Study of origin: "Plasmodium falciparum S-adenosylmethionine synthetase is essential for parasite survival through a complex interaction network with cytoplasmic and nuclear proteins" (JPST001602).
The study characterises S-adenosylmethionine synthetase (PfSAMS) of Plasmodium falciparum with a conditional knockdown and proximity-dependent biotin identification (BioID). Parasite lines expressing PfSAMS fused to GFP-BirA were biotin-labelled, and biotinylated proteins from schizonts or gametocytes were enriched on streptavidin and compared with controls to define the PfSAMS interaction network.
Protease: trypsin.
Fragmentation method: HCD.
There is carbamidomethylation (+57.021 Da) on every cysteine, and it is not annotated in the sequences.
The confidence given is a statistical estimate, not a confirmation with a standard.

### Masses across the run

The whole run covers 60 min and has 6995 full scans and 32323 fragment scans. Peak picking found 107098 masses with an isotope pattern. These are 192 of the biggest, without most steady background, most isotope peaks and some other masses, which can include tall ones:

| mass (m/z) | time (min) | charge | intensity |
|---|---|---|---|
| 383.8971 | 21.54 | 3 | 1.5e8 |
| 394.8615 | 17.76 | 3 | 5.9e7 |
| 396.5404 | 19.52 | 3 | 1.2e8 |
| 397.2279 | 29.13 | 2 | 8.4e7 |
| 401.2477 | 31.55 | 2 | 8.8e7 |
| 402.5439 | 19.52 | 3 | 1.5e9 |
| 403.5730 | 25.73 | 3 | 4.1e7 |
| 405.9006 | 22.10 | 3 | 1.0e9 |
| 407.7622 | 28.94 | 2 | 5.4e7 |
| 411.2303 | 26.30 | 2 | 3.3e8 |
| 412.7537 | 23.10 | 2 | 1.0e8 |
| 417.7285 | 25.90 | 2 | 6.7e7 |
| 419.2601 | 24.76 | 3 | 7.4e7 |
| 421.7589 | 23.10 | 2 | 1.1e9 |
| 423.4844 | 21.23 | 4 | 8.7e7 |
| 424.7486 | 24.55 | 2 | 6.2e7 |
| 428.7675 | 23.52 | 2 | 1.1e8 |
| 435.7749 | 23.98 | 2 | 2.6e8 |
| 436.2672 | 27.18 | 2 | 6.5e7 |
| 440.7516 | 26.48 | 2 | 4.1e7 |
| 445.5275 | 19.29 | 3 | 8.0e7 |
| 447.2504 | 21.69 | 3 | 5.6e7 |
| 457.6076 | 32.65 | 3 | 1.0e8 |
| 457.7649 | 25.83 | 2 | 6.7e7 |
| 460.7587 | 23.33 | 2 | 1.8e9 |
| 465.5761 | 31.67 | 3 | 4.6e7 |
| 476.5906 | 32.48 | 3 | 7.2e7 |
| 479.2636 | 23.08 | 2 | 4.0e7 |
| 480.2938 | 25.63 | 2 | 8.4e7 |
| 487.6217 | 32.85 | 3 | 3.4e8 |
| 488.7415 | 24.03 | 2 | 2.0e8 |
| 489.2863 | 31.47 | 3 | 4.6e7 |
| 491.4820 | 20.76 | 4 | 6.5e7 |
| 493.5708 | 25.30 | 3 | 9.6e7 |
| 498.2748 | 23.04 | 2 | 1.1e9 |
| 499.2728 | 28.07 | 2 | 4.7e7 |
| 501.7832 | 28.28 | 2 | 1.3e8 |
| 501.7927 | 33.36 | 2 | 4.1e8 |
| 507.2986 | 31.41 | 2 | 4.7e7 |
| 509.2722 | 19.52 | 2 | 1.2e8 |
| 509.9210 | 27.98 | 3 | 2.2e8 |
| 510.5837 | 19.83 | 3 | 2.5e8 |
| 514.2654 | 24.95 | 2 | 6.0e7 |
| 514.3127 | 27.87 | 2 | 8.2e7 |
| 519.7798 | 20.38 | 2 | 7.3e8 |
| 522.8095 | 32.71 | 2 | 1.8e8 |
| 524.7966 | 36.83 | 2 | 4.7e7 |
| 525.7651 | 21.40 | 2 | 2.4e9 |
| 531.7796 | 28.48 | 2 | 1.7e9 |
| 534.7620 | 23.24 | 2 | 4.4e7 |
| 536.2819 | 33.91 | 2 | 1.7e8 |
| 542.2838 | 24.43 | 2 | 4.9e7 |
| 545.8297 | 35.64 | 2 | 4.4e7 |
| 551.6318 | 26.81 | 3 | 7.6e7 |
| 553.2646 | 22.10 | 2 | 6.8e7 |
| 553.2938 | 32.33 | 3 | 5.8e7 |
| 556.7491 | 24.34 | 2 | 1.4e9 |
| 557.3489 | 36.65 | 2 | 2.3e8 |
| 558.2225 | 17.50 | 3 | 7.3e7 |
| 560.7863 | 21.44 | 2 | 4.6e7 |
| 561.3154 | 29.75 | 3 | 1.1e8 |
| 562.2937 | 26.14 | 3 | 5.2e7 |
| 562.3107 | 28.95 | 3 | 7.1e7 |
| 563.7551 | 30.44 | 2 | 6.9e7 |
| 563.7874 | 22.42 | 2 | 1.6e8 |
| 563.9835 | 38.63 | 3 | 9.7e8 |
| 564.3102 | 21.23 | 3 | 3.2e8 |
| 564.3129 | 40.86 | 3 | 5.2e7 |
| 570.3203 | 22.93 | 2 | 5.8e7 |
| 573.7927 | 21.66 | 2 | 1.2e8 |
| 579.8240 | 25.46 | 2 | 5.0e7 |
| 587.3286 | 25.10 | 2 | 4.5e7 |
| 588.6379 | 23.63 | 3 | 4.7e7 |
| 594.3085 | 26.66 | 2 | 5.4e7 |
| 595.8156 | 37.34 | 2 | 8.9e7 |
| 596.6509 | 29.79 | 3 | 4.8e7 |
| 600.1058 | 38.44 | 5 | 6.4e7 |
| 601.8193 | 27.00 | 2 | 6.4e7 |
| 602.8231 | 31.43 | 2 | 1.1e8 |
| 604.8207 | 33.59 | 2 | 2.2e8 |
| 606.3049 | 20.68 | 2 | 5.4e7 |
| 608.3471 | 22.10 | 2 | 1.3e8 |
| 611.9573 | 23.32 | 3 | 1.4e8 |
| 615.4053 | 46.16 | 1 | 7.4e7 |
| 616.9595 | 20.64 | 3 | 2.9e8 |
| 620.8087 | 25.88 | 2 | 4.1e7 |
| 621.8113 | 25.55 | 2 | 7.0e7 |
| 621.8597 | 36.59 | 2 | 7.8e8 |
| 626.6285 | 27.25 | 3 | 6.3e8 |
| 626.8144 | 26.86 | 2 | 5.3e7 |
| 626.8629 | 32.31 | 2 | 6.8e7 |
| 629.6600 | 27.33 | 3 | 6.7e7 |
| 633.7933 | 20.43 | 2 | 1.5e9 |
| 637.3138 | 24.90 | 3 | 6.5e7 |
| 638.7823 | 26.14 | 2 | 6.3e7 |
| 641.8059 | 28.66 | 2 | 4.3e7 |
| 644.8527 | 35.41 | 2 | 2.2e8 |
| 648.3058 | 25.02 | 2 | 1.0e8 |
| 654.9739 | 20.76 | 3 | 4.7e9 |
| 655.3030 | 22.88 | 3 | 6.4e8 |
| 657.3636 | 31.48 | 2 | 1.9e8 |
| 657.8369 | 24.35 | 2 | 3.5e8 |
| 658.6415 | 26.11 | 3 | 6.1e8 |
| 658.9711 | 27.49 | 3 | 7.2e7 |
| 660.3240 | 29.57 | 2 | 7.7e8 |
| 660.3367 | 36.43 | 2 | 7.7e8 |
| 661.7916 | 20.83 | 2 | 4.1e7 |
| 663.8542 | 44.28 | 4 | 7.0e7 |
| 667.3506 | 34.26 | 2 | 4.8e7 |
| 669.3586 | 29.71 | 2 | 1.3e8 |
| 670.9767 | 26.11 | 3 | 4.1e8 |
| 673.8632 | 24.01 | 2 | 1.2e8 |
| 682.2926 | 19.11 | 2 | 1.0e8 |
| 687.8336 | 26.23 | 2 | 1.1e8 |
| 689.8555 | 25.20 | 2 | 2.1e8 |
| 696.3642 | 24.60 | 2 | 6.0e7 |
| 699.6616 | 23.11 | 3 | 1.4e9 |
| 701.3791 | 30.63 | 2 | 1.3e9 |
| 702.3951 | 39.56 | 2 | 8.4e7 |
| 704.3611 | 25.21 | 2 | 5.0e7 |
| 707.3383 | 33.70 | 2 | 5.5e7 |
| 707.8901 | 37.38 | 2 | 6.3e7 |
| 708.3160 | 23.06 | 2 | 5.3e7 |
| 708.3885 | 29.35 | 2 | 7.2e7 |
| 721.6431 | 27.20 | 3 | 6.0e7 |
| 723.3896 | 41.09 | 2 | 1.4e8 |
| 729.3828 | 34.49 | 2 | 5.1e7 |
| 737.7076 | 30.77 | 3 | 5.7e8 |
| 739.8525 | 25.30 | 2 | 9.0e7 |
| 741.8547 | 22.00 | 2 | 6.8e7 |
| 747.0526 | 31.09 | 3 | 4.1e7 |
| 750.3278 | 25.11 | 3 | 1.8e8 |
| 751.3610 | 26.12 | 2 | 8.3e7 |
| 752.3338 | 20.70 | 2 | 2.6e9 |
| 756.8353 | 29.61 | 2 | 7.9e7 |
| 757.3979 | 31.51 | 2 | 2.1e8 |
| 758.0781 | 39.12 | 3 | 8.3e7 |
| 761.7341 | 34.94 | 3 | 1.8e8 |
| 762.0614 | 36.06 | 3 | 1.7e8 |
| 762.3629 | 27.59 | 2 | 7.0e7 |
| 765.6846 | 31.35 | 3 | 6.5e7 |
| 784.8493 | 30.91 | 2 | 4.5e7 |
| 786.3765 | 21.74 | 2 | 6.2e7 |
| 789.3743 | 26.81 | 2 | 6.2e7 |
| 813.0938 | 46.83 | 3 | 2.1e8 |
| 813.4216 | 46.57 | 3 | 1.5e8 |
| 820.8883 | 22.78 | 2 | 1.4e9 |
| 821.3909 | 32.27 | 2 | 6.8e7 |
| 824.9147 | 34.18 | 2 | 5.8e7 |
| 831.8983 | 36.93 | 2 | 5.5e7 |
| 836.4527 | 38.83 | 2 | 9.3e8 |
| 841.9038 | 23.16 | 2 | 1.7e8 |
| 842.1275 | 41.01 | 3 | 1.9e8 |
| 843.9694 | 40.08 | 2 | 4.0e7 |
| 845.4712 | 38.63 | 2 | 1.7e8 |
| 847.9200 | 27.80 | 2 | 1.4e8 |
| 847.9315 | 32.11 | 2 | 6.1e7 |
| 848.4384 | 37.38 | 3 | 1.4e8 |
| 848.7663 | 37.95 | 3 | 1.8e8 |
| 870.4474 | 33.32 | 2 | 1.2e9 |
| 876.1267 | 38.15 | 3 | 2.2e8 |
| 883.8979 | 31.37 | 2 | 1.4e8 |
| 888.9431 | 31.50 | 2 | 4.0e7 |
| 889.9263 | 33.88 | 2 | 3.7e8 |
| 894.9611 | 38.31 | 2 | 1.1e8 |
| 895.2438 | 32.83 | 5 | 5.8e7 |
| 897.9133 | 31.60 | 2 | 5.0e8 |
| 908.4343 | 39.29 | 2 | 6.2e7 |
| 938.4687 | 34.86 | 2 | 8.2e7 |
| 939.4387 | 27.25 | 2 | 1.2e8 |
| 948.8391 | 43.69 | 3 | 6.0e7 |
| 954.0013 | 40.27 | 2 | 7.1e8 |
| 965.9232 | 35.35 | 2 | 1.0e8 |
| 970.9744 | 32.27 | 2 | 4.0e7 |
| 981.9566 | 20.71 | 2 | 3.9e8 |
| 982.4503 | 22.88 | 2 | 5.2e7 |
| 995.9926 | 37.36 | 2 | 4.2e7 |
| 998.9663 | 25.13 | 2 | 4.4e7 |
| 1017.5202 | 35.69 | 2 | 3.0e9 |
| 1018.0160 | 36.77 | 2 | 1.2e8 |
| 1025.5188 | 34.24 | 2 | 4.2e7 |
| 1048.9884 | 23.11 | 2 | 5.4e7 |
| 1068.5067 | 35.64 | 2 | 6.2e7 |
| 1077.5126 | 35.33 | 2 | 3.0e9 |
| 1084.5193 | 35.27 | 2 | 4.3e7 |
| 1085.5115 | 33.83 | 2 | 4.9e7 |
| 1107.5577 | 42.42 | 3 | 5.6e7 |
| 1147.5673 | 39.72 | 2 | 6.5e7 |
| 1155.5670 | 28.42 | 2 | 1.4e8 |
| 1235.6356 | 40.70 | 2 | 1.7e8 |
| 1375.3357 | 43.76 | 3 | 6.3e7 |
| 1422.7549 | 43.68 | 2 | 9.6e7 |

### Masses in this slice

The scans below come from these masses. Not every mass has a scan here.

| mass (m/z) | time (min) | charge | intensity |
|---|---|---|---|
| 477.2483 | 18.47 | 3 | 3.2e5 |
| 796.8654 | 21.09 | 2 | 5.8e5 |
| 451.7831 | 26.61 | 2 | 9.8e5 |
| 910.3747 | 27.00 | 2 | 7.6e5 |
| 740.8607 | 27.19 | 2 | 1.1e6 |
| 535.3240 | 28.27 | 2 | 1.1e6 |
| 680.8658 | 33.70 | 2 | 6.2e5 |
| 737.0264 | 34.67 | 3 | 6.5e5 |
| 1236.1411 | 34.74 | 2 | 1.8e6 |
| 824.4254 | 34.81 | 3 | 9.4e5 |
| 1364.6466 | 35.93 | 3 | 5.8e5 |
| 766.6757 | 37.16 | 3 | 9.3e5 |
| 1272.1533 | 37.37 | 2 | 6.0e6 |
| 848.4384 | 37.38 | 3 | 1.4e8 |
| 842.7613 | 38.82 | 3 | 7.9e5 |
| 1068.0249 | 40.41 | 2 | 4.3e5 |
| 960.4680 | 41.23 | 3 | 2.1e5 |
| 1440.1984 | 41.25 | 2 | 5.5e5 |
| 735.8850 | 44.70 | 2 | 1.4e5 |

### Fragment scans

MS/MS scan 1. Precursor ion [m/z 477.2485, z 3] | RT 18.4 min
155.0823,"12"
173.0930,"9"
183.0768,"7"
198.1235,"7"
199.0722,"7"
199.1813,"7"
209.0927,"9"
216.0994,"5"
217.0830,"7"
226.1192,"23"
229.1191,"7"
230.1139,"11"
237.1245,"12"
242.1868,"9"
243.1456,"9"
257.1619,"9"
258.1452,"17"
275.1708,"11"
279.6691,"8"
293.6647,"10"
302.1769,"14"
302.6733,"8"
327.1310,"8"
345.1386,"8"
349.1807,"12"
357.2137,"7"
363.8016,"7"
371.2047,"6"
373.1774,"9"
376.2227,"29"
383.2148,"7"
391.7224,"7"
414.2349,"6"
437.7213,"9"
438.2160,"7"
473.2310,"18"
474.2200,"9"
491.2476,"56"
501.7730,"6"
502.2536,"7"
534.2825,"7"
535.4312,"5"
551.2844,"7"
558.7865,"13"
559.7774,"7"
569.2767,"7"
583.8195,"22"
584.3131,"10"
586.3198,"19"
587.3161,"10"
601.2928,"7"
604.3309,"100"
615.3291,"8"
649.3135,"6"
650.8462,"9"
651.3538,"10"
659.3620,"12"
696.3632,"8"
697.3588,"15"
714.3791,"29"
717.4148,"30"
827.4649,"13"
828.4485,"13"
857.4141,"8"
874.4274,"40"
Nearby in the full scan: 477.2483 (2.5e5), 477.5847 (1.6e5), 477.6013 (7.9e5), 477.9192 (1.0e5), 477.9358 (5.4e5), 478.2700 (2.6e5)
Peptide: EAINKPQFMSHK
Chance of being right: 90%
Other contenders: -
Fragment ions: 874.4274 y7 | 558.7865 y9^2 | 651.3538 y11^2 iso1 | 173.0930 a2 | 437.7213 y7^2 | 650.8462 y11^2 | 615.3291 y10^2 | 857.4141 y7-NH3 | 502.2536 y4 | 183.0768 b2-H2O | 501.7730 y8^2 | 649.3135 y5 | 371.2047 y3
Probably mixed in: IKDTQQIIDTQK/3 at m/z 477.60, with 242.1868 b2 | 275.1708 y2 | 357.2137 b3 | 376.2227 y3 | 491.2476 y4 | 586.3198 b5 | 604.3309 y5 | 714.3791 b6 | 717.4148 y6 | 827.4649 b7

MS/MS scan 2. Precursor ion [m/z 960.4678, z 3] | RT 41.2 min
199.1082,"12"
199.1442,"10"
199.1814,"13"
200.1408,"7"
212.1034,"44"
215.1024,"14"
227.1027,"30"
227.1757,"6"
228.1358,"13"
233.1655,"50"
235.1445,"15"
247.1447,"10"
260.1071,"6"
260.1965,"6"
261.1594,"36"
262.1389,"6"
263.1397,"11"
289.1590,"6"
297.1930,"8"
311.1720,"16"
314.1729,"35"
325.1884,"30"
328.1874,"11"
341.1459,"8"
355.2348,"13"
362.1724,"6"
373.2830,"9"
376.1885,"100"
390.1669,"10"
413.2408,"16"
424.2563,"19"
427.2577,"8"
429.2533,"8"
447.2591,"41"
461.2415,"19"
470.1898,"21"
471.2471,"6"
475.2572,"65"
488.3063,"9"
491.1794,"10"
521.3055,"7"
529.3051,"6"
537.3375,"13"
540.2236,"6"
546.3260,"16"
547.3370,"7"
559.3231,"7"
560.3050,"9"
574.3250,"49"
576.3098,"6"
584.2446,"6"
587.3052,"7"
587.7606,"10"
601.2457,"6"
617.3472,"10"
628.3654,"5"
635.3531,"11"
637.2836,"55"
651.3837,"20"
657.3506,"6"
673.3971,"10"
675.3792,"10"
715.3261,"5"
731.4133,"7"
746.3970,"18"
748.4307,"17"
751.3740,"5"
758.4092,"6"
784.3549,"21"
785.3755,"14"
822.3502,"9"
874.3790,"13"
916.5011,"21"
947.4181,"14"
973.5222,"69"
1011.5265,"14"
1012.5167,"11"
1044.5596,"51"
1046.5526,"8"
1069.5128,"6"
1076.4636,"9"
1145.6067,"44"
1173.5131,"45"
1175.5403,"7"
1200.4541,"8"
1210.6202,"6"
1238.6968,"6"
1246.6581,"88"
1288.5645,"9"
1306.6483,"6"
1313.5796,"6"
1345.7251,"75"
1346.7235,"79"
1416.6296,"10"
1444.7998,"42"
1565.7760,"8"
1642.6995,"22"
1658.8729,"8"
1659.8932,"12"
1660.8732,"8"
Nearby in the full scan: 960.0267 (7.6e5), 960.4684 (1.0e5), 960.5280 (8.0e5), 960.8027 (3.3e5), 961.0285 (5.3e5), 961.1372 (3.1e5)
Peptide: VYPNIPVNLLNPEENPEYFPDYDK
Chance of being right: 90%
Other contenders: -
Fragment ions: 637.2836 y5 | 1173.5131 y9 | 1642.6995 y13 | 784.3549 y6 | 235.1445 a2 | 947.4181 y7 | 263.1397 b2 | 1076.4636 y8 | 262.1389 y2 | 540.2236 y4
Probably mixed in: FIDVVVTTAGGIEEDIIK/2 at m/z 960.03, with 260.1965 y2 | 261.1594 b2 | 373.2830 y3 | 376.1885 b3 | 475.2572 b4 | 488.3063 y4 | 574.3250 b5 | 673.3971 b6 | 746.3970 y6 | 916.5011 y8 | 973.5222 y9 | 1044.5596 y10 | 1145.6067 y11 | 1246.6581 y12 | 1345.7251 y13 | 1444.7998 y14

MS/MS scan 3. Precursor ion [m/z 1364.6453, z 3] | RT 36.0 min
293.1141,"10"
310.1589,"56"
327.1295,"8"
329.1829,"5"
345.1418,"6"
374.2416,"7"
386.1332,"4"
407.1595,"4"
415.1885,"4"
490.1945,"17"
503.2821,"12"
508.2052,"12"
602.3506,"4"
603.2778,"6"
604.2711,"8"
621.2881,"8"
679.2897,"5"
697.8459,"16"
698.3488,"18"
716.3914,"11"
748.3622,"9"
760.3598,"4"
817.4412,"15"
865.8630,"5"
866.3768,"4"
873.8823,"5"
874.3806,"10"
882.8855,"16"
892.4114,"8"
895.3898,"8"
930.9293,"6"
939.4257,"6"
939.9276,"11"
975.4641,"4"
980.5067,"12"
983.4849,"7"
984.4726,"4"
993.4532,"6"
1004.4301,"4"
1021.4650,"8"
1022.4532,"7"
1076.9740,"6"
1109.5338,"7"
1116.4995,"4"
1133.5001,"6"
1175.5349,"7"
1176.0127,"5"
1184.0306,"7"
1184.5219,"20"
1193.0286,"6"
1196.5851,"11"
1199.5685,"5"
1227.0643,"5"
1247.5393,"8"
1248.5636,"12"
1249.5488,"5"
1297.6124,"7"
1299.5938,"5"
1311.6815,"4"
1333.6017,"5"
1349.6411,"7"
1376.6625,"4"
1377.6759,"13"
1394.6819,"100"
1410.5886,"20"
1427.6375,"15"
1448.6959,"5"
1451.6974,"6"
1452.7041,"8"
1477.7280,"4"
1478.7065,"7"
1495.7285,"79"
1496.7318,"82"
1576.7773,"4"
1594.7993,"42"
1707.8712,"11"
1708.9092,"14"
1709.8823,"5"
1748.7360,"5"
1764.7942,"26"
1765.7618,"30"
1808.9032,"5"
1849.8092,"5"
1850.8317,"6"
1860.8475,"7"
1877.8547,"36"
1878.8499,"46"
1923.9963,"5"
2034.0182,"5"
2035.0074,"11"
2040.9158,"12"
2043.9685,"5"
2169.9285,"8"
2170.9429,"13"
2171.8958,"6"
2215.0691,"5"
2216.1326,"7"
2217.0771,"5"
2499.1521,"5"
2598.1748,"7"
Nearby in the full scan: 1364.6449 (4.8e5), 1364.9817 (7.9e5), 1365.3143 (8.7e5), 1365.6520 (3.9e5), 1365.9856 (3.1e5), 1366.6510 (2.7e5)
Peptide: DNSSYTNITHNYK(+226.08)IYENTLVTPTSEYTNVENIK
Chance of being right: 90%
Other contenders: -
Fragment ions: 1394.6819 y12 | 1496.7318 y13 iso1 | 1495.7285 y13 | 1878.8499 b14 iso1 | 1594.7993 y14 | 1877.8547 b14 | 1764.7942 b13 | 1410.5886 b12 | 1184.5219 b18-NH3^2 | 698.3488 y12^2 iso1 | 882.8855 b13^2 | 697.8459 y12^2 | 817.4412 y7 | 2170.9429 b16 iso1 | 1377.6759 y12-NH3 | 980.5067 y8 | 503.2821 y4 | 2040.9158 b15 | 508.2052 internal YENT | 1196.5851 y10 | 939.9276 b14^2 iso1 | 2035.0074 y18-NH3 | 1707.8712 y15 | 716.3914 y6 | 874.3806 b13-NH3^2 | 293.1141 internal YE | 748.3622 y13^2 | 1247.5393 b11 | 895.3898 b8 | 2169.9285 b16 | 327.1295 internal ENT-H2O | 374.2416 y3 | 1184.0306 b18-H2O^2 | 1297.6124 y11 | 1349.6411 b21^2 | 1478.7065 y13-NH3 | 1860.8475 b14-NH3 | 1109.5338 y9 | 345.1418 internal ENT | 1076.9740 b16-NH3^2 | 930.9293 b14-NH3^2 | 1193.0286 b18^2 | 1133.5001 b10 | 1850.8317 b30-H2O^2 | 939.4257 b14^2 | 1249.5488 b19^2 | 679.2897 internal PTSEYT | 1808.9032 y16 | 2034.0182 y18-H2O | 873.8823 b13-H2O^2 | 329.1829 internal TNI | 1448.6959 b23^2 | 2215.0691 y19 | 1576.7773 y14-H2O | 1376.6625 y12-H2O | 407.1595 internal YEN | 602.3506 y5 | 386.1332 b4-H2O | 1477.7280 y13-H2O

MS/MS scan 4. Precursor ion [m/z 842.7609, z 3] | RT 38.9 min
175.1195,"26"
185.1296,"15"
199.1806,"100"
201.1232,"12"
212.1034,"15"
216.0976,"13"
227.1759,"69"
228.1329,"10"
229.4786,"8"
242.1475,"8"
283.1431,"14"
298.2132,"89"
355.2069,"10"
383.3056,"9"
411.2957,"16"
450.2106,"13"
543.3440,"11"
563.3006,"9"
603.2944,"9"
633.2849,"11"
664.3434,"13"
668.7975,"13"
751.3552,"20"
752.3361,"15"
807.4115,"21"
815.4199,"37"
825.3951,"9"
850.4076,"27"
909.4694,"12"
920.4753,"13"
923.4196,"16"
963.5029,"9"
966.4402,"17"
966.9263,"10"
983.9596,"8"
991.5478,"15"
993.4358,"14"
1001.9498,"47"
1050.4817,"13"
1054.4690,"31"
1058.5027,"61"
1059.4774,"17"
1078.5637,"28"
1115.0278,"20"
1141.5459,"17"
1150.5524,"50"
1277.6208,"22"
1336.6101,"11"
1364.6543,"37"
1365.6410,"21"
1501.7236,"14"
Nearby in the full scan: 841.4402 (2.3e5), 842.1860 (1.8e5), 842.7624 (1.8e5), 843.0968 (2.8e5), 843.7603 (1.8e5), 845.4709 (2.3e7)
Peptide: LIALLAN(-17.03)GEFHSGEQLGETLGMSR
Chance of being right: 70%
Other contenders: -
Fragment ions: 199.1806 a2 | 298.2132 b3 | 227.1759 b2 | 1058.5027 y20^2 | 1150.5524 y22^2 | 1001.9498 y19^2 | 1364.6543 y13 | 850.4076 y8 | 175.1195 y1 | 1277.6208 y12 | 751.3552 y14^2 | 1115.0278 y21^2 | 966.4402 y18^2 | 1141.5459 y22-H2O^2 | 411.2957 b4 | 185.1296 internal IA | 993.4358 y19-NH3^2 | 1501.7236 y14 | 450.2106 y4 | 664.3434 y6 | 383.3056 a4 | 963.5029 y9 | 563.3006 y5

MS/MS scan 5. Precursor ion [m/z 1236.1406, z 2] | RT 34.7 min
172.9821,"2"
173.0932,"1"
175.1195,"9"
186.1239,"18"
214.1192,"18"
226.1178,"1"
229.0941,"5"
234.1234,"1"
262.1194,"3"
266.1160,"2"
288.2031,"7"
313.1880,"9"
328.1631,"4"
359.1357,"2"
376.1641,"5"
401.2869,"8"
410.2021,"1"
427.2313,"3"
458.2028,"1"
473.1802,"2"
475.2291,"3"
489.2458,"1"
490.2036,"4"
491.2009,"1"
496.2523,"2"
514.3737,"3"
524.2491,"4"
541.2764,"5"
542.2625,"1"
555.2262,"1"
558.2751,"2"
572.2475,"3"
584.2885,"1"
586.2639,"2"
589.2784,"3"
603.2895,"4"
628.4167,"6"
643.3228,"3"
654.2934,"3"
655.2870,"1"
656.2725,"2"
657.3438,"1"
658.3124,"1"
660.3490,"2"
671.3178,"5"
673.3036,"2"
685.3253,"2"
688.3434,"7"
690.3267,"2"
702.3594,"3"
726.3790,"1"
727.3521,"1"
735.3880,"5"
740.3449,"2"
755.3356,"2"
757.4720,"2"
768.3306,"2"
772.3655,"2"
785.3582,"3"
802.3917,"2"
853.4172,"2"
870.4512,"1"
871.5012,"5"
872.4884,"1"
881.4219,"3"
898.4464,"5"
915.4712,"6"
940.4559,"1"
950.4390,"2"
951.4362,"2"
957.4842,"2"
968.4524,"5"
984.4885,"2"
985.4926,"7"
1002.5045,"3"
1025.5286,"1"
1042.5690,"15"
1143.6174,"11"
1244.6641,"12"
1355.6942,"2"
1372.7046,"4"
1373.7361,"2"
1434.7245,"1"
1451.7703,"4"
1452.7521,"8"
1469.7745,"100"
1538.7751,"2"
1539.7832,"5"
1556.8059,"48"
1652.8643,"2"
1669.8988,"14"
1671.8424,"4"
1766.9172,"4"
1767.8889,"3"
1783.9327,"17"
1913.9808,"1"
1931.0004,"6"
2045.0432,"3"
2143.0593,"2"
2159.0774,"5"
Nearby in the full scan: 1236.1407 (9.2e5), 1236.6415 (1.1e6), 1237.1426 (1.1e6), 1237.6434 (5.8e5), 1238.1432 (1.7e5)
Peptide: NVVNNFNLSPQTTGNNENLLLR
Chance of being right: 99%
Other contenders: -
Fragment ions: 1469.7745 y13 | 1556.8059 y14 | 186.1239 a2 | 214.1192 b2 | 1783.9327 y16 | 1042.5690 y9 | 1669.8988 y15 | 1244.6641 y11 | 1143.6174 y10 | 313.1880 b3 | 175.1195 y1 | 1452.7521 y13-NH3 | 401.2869 y3 | 688.3434 b6 | 288.2031 y2 | 1931.0004 y17 | 915.4712 b8 | 628.4167 y5 | 898.4464 b8-NH3 | 541.2764 b5 | 376.1641 internal NNF | 1539.7832 y14-NH3 | 229.0941 internal NN | 2159.0774 y19 | 871.5012 y7 | 671.3178 b6-NH3 | 735.3880 y13^2 | 1766.9172 y16-NH3 | 328.1631 internal VNN | 1451.7703 y13-H2O | 524.2491 b5-NH3 | 490.2036 internal NNFN | 475.2291 internal VNNF | 785.3582 b7-NH3 | 514.3737 y4 | 2045.0432 y18 | 427.2313 b4 | 1002.5045 b9 | 262.1194 internal NF | 1355.6942 y12-NH3 | 1652.8643 y15-NH3 | 660.3490 a6 | 957.4842 y17-NH3^2 | 802.3917 b7 | 984.4885 b9-H2O | 410.2021 b4-NH3 | 226.1178 internal PQ | 726.3790 y13-H2O^2 | 489.2458 internal NFNL | 1913.9808 y17-NH3 | 234.1234 internal NF-CO

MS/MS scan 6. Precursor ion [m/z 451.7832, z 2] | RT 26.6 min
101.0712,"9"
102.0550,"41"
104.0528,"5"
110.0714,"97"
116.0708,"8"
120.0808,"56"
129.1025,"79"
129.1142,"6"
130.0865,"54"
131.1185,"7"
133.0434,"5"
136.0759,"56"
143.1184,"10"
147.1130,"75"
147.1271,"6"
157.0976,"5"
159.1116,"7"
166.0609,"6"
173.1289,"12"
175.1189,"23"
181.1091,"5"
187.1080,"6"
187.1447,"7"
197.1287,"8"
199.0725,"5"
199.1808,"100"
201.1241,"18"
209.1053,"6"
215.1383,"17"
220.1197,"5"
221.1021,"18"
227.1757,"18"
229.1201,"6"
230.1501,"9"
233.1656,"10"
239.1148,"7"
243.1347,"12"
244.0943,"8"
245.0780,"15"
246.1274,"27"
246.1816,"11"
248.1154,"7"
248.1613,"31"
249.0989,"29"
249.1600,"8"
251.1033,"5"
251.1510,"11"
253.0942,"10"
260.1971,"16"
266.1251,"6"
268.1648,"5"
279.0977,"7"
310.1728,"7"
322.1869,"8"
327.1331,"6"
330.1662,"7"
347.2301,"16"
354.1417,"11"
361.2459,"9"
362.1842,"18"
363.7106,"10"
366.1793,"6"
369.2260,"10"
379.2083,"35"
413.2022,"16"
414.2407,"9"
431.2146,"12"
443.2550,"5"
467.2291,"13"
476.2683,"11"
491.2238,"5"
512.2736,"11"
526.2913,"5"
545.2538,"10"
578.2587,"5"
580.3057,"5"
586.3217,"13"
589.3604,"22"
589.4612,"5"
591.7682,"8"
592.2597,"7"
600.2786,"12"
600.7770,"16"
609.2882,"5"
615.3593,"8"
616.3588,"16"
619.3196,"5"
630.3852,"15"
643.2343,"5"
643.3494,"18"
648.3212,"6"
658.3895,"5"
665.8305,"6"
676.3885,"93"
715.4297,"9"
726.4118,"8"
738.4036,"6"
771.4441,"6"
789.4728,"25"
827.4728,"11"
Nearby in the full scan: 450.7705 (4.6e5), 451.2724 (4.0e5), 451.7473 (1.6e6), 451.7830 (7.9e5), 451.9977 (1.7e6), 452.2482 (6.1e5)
Peptide: IISLETVK
Chance of being right: 99%
Other contenders: -
Fragment ions: 199.1808 a2 | 676.3885 y6 | 129.1025 y1-H2O | 147.1130 y1 | 130.0865 y1-NH3 | 102.0550 imm E | 789.4728 y7 | 589.3604 y5 | 227.1757 b2 | 347.2301 y3 | 431.2146 internal SLET | 476.2683 y4 | 246.1816 y2 | 330.1662 internal SLE

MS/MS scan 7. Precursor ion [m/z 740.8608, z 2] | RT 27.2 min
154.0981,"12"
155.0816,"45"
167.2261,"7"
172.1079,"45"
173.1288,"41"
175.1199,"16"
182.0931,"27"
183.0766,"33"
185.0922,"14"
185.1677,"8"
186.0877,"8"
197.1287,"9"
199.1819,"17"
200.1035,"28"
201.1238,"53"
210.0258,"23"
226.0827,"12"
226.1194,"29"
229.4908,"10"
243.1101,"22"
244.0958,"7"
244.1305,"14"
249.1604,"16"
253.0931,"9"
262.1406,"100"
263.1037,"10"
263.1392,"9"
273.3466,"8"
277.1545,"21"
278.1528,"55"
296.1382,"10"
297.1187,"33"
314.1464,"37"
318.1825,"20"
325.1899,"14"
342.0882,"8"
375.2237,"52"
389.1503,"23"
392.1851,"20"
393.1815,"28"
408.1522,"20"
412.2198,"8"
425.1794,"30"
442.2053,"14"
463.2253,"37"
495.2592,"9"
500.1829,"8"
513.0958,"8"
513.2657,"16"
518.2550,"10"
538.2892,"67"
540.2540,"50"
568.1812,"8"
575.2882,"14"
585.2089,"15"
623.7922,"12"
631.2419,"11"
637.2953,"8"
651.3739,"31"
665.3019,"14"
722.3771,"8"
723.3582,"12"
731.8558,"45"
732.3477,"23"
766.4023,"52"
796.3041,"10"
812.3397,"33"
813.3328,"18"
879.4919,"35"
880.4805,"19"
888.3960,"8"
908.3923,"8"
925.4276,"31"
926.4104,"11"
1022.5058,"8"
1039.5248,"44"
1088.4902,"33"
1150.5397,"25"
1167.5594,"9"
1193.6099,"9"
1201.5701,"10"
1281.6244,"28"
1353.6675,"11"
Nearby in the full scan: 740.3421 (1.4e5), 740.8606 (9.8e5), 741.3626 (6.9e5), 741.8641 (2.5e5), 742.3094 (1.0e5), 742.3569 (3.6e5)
Peptide: QANQCLDIYIDK
Chance of being right: 99%
Other contenders: -
Fragment ions: 262.1406 y2 | 538.2892 y4 | 375.2237 y3 | 766.4023 y6 | 172.1079 a2 | 731.8558 precursor-H2O^2 | 1039.5248 y8 | 314.1464 b3 | 879.4919 y7 | 183.0766 b2-NH3 | 297.1187 b3-NH3 | 812.3397 b7-H2O | 1088.4902 b9-H2O | 651.3739 y5 | 925.4276 b8-H2O | 425.1794 b4-NH3 | 200.1035 b2 | 1281.6244 y10 | 182.0931 b2-H2O | 1150.5397 y9-NH3 | 732.3477 precursor-NH3^2 | 389.1503 internal CLD | 243.1101 internal NQ | 277.1545 internal IY | 392.1851 internal DIY | 813.3328 b7-NH3 | 249.1604 internal IY-CO | 585.2089 b5-NH3 | 244.1305 y2-H2O | 442.2053 b4 | 575.2882 y9-H2O^2 | 926.4104 b8-NH3 | 1201.5701 b10-H2O | 296.1382 b3-H2O | 186.0877 internal AN

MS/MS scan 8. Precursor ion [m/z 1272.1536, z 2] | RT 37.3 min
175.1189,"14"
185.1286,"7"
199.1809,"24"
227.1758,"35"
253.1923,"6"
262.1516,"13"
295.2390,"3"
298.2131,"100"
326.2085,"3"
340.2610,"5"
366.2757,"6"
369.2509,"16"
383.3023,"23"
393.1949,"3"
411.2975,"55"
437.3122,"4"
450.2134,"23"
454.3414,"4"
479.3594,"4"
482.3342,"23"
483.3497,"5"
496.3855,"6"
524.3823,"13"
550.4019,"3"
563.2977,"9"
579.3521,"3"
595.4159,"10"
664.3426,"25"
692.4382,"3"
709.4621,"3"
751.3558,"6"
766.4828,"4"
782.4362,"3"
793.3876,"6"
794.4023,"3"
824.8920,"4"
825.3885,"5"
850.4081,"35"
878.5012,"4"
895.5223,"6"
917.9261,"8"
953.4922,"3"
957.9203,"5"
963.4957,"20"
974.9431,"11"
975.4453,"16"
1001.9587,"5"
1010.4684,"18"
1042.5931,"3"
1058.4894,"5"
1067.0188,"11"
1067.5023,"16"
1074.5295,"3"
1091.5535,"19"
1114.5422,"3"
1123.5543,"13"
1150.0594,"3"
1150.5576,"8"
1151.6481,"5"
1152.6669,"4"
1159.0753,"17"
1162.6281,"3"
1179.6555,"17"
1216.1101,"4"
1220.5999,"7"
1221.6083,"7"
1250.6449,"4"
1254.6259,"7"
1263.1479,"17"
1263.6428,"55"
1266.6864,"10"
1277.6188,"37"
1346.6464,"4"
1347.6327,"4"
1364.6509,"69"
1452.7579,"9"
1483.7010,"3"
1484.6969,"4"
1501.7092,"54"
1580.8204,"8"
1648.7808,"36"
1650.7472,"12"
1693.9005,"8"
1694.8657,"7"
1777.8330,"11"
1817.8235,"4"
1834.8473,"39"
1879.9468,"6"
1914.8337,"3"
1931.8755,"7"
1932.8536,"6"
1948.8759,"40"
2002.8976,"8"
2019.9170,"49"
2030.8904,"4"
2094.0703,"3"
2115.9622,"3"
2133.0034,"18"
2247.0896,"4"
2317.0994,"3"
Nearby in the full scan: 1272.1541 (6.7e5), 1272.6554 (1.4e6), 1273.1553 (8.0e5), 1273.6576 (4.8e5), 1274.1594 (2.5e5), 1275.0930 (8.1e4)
Peptide: LIALLANGEFHSGEQLGETLGMSR
Chance of being right: 99%
Other contenders: -
Fragment ions: 298.2131 b3 | 1364.6509 y13 | 1263.6428 precursor-NH3^2 | 411.2975 b4 | 1501.7092 y14 | 2019.9170 y19 | 1948.8759 y18 | 1834.8473 y17 | 1277.6188 y12 | 1648.7808 y15 | 227.1758 b2 | 850.4081 y8 | 664.3426 y6 | 199.1809 a2 | 450.2134 y4 | 383.3023 a4 | 963.4957 y9 | 1091.5535 y10 | 1010.4684 y19^2 | 2133.0034 y20 | 1179.6555 b11 | 1159.0753 y22^2 | 1263.1479 precursor-H2O^2 | 369.2509 internal ALLA | 975.4453 y18^2 iso1 | 175.1189 y1 | 262.1516 y2 | 524.3823 b5 | 1123.5543 y21^2 | 1777.8330 y16 | 974.9431 y18^2 | 1067.0188 y20^2 | 1266.6864 b12 | 595.4159 b6 | 1452.7579 b14 | 563.2977 y5 | 2002.8976 y19-NH3 | 1150.5576 y22-NH3^2 | 917.9261 y17^2 | 1693.9005 b16 | 1580.8204 b15 | 185.1286 internal IA | 1931.8755 y18-NH3 | 1221.6083 y11 iso1 | 1220.5999 y11 | 1879.9468 b18 | 793.3876 y7 | 751.3558 y14^2 | 895.5223 b9 | 496.3855 a5 | 825.3885 y15^2 iso1 | 1001.9587 y19-NH3^2 | 1058.4894 y20-NH3^2 | 1817.8235 y17-NH3 | 766.4828 b8 | 824.8920 y15^2 | 1484.6969 y14-NH3 | 1346.6464 y13-H2O | 1347.6327 y13-NH3 | 878.5012 b9-NH3 | 1162.6281 b11-NH3 | 1483.7010 y14-H2O | 393.1949 y3 | 2317.0994 y22 | 692.4382 b7-NH3 | 1150.0594 y22-H2O^2 | 1074.5295 y10-NH3 | 709.4621 b7 | 2115.9622 y20-NH3 | 1114.5422 y21-H2O^2 | 1042.5931 b10 | 2094.0703 b20

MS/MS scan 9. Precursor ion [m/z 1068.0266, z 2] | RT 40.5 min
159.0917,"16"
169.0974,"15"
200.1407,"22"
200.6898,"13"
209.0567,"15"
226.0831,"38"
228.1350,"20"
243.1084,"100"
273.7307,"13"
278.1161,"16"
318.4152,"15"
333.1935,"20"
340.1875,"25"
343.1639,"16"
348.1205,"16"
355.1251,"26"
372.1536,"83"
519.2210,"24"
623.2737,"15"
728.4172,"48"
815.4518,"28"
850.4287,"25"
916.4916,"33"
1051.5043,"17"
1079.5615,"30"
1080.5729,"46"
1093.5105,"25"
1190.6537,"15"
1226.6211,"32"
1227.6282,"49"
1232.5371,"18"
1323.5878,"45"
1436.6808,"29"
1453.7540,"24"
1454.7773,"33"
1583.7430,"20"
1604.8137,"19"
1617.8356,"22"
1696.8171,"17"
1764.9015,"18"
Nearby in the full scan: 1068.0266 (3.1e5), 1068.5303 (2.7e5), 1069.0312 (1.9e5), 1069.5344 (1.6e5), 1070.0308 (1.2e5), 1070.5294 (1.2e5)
Peptide: NQEFYNLFYTSPIEIEK
Chance of being right: 99%
Other contenders: -
Fragment ions: 243.1084 b2 | 372.1536 b3 | 728.4172 y6 | 226.0831 b2-NH3 | 916.4916 y8 | 1226.6211 y10 | 1079.5615 y9 | 815.4518 y7 | 355.1251 b3-NH3 | 340.1875 internal PIE | 1453.7540 y12 | 519.2210 b4 | 200.1407 internal NL-CO | 228.1350 internal NL

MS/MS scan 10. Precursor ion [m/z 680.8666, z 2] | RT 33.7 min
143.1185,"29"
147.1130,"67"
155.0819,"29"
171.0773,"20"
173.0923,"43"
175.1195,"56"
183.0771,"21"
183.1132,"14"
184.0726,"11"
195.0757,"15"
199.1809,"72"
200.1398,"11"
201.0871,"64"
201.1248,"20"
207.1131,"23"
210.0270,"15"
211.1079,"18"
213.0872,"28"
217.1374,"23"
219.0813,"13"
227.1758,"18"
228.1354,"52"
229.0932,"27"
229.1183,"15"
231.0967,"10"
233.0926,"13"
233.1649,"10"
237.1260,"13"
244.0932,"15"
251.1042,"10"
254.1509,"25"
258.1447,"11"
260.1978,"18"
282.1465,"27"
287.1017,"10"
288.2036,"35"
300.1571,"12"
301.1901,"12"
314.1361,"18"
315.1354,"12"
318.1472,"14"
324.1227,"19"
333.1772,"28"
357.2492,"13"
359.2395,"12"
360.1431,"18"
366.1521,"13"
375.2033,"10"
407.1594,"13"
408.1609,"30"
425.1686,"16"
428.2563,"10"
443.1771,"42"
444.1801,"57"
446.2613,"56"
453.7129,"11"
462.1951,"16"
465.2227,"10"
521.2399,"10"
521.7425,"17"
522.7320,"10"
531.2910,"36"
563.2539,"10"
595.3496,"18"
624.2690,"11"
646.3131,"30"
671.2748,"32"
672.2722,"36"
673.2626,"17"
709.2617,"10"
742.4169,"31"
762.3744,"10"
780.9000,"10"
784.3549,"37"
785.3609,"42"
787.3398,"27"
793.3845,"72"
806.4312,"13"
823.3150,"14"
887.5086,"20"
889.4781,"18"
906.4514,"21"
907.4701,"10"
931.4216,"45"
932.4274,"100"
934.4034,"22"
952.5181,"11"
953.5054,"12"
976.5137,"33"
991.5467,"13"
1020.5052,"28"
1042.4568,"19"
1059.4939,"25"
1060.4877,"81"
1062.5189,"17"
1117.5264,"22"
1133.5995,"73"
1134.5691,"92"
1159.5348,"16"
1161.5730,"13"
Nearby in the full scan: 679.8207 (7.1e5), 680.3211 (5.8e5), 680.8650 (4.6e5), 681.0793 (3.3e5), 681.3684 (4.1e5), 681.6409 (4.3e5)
Peptide: IINNLFDINER
Chance of being right: 99%
Other contenders: -
Fragment ions: 1134.5691 y9 | 199.1809 a2 | 793.3845 y6 | 175.1195 y1 | 531.2910 y4 | 646.3131 y5 | 1020.5052 y8 | 1117.5264 y9-NH3 | 906.4514 y7 | 227.1758 b2
Probably mixed in: NNHNNDNNESFFSTFIK/3 at m/z 681.31, with 147.1130 y1 | 229.0932 b2 | 260.1978 y2 | 366.1521 b3 | 595.3496 y5 | 709.2617 b6 | 742.4169 y6 | 889.4781 y7 | 976.5137 y8

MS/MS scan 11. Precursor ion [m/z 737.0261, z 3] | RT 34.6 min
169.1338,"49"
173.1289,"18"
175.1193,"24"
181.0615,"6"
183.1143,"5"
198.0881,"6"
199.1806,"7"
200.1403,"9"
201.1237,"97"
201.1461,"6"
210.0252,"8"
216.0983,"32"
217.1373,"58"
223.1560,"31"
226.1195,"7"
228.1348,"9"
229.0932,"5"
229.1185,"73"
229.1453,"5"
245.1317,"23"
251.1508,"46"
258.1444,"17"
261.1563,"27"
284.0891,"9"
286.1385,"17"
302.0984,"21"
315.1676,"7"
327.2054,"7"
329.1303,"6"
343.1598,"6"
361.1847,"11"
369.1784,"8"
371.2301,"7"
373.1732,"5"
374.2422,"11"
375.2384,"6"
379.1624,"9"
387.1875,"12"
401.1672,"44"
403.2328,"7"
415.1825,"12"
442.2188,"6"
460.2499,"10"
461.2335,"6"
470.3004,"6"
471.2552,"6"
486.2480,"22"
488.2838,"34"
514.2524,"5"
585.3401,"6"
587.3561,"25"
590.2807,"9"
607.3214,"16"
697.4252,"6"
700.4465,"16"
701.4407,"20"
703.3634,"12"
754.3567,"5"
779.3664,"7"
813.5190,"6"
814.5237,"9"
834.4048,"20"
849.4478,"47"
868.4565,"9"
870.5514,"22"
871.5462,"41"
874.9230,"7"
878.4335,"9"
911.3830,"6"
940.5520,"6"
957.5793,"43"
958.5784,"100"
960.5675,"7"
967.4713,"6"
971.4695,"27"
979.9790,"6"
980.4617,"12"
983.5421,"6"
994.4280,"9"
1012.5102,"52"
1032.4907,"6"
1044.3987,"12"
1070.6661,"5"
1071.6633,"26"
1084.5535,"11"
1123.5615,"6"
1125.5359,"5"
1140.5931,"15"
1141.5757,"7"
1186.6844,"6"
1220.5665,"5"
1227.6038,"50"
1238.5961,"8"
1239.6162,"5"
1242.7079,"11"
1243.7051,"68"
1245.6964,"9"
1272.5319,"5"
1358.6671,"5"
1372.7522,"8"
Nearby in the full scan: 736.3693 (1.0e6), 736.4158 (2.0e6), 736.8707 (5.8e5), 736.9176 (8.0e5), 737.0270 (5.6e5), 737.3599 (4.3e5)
Peptide: HLTNNTDDTILHMIENAEK
Chance of being right: 90%
Other contenders: -
Fragment ions: 251.1508 b2 | 223.1560 a2 | 971.4695 y8 | 834.4048 y7 | 258.1444 y2-H2O | 703.3634 y6 | 1084.5535 y9 | 994.4280 b9-H2O | 590.2807 y5 | 1238.5961 b11 | 874.9230 b15^2 | 979.9790 y17^2 | 911.3830 b8 | 967.4713 b17^2 | 461.2335 y4 | 1125.5359 b10
Probably mixed in: VEGDISGLLVNINK/2 at m/z 735.91, with 229.1185 b2 | 261.1563 y2 | 286.1385 b3 | 374.2422 y3 | 401.1672 b4 | 488.2838 y4 | 514.2524 b5 | 587.3561 y5 | 813.5190 y7 | 957.5793 y9 | 983.5421 b10 | 1070.6661 y10 | 1242.7079 y12

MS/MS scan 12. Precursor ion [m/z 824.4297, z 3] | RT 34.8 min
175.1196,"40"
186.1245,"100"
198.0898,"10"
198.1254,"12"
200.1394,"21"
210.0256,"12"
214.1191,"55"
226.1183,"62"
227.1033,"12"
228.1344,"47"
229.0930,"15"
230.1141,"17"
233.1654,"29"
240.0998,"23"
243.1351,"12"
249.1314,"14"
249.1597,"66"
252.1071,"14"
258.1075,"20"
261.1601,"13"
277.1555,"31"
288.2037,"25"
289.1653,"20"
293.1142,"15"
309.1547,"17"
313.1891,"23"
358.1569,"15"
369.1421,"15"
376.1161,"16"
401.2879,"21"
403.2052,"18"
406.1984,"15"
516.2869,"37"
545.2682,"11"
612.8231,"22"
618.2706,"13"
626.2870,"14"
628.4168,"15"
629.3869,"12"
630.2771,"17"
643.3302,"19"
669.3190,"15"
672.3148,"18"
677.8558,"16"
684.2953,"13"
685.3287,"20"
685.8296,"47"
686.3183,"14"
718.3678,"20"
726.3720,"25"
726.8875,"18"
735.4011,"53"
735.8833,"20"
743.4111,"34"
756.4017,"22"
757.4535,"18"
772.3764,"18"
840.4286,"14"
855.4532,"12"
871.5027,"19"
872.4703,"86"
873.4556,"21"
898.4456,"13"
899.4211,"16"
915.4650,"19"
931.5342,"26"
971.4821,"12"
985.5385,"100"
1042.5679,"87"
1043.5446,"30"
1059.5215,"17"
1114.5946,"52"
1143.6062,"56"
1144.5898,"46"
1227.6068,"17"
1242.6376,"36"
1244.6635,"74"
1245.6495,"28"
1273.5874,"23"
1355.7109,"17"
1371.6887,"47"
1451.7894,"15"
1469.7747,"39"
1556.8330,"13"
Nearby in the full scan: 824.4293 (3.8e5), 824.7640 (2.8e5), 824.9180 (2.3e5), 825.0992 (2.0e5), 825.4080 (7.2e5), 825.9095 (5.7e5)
The same neutral mass as scan 5, at another charge and at about the same time. Shared peaks include scan 5's y2, y3, y5, y7, y9, y10, y11 and y13.
Peptide: NVVNNFNLSPQTTGNNENLLLR
Chance of being right: 99%
Other contenders: -
Fragment ions: 985.5385 y8 | 186.1245 a2 | 1042.5679 y9 | 1244.6635 y11 | 1143.6062 y10 | 214.1191 b2 | 175.1196 y1 | 1469.7747 y13 | 288.2037 y2 | 313.1891 b3 | 401.2879 y3 | 871.5027 y7 | 915.4650 b8 | 757.4535 y6 | 1227.6068 b11 | 677.8558 y12-H2O^2 | 628.4168 y5 | 898.4456 b8-NH3

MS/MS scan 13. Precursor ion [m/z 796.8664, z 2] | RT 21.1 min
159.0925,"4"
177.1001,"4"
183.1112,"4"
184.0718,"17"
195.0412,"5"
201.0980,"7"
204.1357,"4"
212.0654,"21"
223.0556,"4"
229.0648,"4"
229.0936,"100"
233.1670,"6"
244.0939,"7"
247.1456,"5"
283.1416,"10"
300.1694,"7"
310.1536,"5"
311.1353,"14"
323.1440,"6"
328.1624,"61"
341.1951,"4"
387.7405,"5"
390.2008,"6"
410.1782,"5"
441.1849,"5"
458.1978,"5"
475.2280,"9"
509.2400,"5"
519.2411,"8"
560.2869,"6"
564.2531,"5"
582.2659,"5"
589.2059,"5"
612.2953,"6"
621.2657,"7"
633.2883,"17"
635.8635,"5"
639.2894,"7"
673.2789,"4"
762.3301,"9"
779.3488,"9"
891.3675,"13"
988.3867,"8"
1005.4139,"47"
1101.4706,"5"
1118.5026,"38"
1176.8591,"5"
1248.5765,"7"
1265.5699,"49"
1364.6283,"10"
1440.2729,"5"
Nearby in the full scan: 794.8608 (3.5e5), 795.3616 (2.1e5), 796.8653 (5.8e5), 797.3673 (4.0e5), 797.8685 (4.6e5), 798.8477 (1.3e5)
Peptide: NNVFINEENENEK
Chance of being right: 99%
Other contenders: -
Fragment ions: 229.0936 b2 | 328.1624 b3 | 1265.5699 y10 | 1005.4139 y8 | 1118.5026 y9 | 212.0654 b2-NH3 | 633.2883 y5 | 311.1353 b3-NH3 | 891.3675 y7 | 1364.6283 y11 | 762.3301 y6 | 475.2280 b4 | 519.2411 y4 | 988.3867 y8-NH3 | 300.1694 a3 | 201.0980 a2 | 244.0939 internal NE | 390.2008 y3 | 1101.4706 y9-NH3 | 310.1536 b3-H2O | 458.1978 b4-NH3 | 247.1456 internal VF

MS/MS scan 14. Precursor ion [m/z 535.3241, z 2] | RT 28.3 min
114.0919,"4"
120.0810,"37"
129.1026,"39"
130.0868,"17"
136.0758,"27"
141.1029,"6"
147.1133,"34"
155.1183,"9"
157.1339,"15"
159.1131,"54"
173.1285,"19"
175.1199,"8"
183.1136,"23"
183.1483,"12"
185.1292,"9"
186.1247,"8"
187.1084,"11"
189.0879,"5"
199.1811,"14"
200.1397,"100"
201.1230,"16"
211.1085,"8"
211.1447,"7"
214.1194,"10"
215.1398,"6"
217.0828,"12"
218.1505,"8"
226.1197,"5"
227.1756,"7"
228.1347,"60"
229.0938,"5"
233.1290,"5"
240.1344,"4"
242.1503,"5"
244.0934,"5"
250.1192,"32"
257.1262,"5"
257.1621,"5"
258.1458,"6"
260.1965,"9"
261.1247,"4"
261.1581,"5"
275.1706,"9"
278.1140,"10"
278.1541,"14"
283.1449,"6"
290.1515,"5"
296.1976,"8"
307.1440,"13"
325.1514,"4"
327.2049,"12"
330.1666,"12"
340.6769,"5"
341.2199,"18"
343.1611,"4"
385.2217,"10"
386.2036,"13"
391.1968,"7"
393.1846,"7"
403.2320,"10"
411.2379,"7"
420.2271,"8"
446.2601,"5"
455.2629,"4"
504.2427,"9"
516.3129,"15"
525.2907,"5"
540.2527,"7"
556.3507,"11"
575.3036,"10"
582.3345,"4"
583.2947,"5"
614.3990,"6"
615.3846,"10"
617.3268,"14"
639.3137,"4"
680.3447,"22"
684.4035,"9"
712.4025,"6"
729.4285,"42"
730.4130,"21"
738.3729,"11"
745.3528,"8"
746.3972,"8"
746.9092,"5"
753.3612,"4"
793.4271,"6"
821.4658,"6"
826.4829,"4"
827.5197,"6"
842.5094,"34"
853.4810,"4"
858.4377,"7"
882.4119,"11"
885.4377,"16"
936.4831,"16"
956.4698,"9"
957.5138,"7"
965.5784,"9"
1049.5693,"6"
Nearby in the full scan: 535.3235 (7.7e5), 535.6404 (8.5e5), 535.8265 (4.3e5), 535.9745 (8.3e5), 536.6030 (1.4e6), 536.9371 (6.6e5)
Peptide: NLINVIQQK
Chance of being right: 99%
Other contenders: -
Fragment ions: 200.1397 a2 | 228.1347 b2 | 729.4285 y6 | 129.1026 y1-H2O | 842.5094 y7 | 147.1133 y1 | 341.2199 b3 | 130.0868 y1-NH3 | 516.3129 y4 | 386.2036 y3-NH3 | 327.2049 internal INV | 615.3846 y5 | 385.2217 y3-H2O | 403.2320 y3 | 275.1706 y2 | 211.1085 b2-NH3 | 258.1458 y2-NH3 | 712.4025 y6-NH3 | 257.1621 y2-H2O | 455.2629 b4
Probably mixed in: ISEILLDHGAPIQAK/3 at m/z 535.64, with 201.1230 b2 | 218.1505 y2 | 330.1666 b3 | 556.3507 y5 | 684.4035 y7 | 821.4658 y8 | 1049.5693 b10

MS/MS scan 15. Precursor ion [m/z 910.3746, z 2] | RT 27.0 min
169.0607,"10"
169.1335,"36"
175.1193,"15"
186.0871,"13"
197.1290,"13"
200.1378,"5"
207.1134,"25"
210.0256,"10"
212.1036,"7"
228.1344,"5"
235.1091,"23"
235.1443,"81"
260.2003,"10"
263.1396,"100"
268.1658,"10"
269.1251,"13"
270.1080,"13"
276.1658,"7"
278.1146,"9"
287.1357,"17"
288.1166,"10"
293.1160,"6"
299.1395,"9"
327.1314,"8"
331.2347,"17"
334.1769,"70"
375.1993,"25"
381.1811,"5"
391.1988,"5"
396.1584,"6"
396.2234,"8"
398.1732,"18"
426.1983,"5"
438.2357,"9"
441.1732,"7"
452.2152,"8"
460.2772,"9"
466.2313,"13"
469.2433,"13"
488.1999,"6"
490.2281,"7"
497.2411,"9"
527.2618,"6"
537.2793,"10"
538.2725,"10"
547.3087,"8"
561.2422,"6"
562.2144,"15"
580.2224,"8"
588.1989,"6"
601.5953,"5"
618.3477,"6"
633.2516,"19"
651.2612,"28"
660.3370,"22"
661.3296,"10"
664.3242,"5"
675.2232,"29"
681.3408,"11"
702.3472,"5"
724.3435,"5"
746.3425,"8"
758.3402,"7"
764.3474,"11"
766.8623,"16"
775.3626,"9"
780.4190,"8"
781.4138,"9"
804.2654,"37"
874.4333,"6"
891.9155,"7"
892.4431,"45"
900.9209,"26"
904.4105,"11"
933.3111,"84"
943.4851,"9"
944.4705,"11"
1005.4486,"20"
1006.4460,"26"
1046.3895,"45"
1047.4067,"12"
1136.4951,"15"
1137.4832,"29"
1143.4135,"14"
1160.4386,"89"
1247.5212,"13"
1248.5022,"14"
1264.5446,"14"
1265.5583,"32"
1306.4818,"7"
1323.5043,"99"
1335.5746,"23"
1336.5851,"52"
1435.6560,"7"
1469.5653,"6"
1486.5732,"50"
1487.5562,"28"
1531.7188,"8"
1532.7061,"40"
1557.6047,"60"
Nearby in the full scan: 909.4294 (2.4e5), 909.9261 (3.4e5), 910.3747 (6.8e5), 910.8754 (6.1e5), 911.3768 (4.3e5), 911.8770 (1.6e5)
Peptide: no peptide assigned

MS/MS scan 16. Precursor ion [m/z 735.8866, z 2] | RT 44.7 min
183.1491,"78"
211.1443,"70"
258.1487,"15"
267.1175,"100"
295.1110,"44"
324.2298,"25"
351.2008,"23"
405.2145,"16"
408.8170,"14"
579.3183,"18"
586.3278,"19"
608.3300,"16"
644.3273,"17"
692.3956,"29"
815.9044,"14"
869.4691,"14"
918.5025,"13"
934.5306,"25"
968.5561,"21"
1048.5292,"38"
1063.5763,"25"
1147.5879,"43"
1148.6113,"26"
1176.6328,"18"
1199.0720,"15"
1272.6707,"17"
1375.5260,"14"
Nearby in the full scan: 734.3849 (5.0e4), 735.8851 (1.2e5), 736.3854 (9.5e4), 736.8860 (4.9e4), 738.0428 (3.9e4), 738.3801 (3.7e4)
Peptide: MYIEEIILDGFK
Chance of being right: 99%
Other contenders: -
Fragment ions: 267.1175 a2 | 295.1110 b2 | 692.3956 y6 | 1063.5763 y9 | 934.5306 y8 | 351.2008 y3 | 1176.6328 y10 | 579.3183 y5

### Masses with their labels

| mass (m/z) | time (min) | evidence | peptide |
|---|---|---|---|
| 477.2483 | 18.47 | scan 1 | EAINKPQFMSHK |
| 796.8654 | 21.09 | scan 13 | NNVFINEENENEK |
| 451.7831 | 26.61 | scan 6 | IISLETVK |
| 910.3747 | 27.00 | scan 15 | unknown |
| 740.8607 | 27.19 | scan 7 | QANQCLDIYIDK |
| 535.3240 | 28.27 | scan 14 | NLINVIQQK |
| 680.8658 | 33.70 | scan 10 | IINNLFDINER |
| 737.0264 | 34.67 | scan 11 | HLTNNTDDTILHMIENAEK |
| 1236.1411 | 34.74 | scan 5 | NVVNNFNLSPQTTGNNENLLLR |
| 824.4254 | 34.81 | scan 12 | NVVNNFNLSPQTTGNNENLLLR |
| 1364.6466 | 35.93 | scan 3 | DNSSYTNITHNYK(+226.08)IYENTLVTPTSEYTNVENIK |
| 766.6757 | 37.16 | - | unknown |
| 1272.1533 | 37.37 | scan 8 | LIALLANGEFHSGEQLGETLGMSR |
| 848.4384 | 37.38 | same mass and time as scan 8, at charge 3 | LIALLANGEFHSGEQLGETLGMSR |
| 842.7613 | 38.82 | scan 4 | LIALLAN(-17.03)GEFHSGEQLGETLGMSR (uncertain) |
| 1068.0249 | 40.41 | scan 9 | NQEFYNLFYTSPIEIEK |
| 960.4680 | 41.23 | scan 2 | VYPNIPVNLLNPEENPEYFPDYDK |
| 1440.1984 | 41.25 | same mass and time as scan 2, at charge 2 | VYPNIPVNLLNPEENPEYFPDYDK |
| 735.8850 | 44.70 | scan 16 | MYIEEIILDGFK |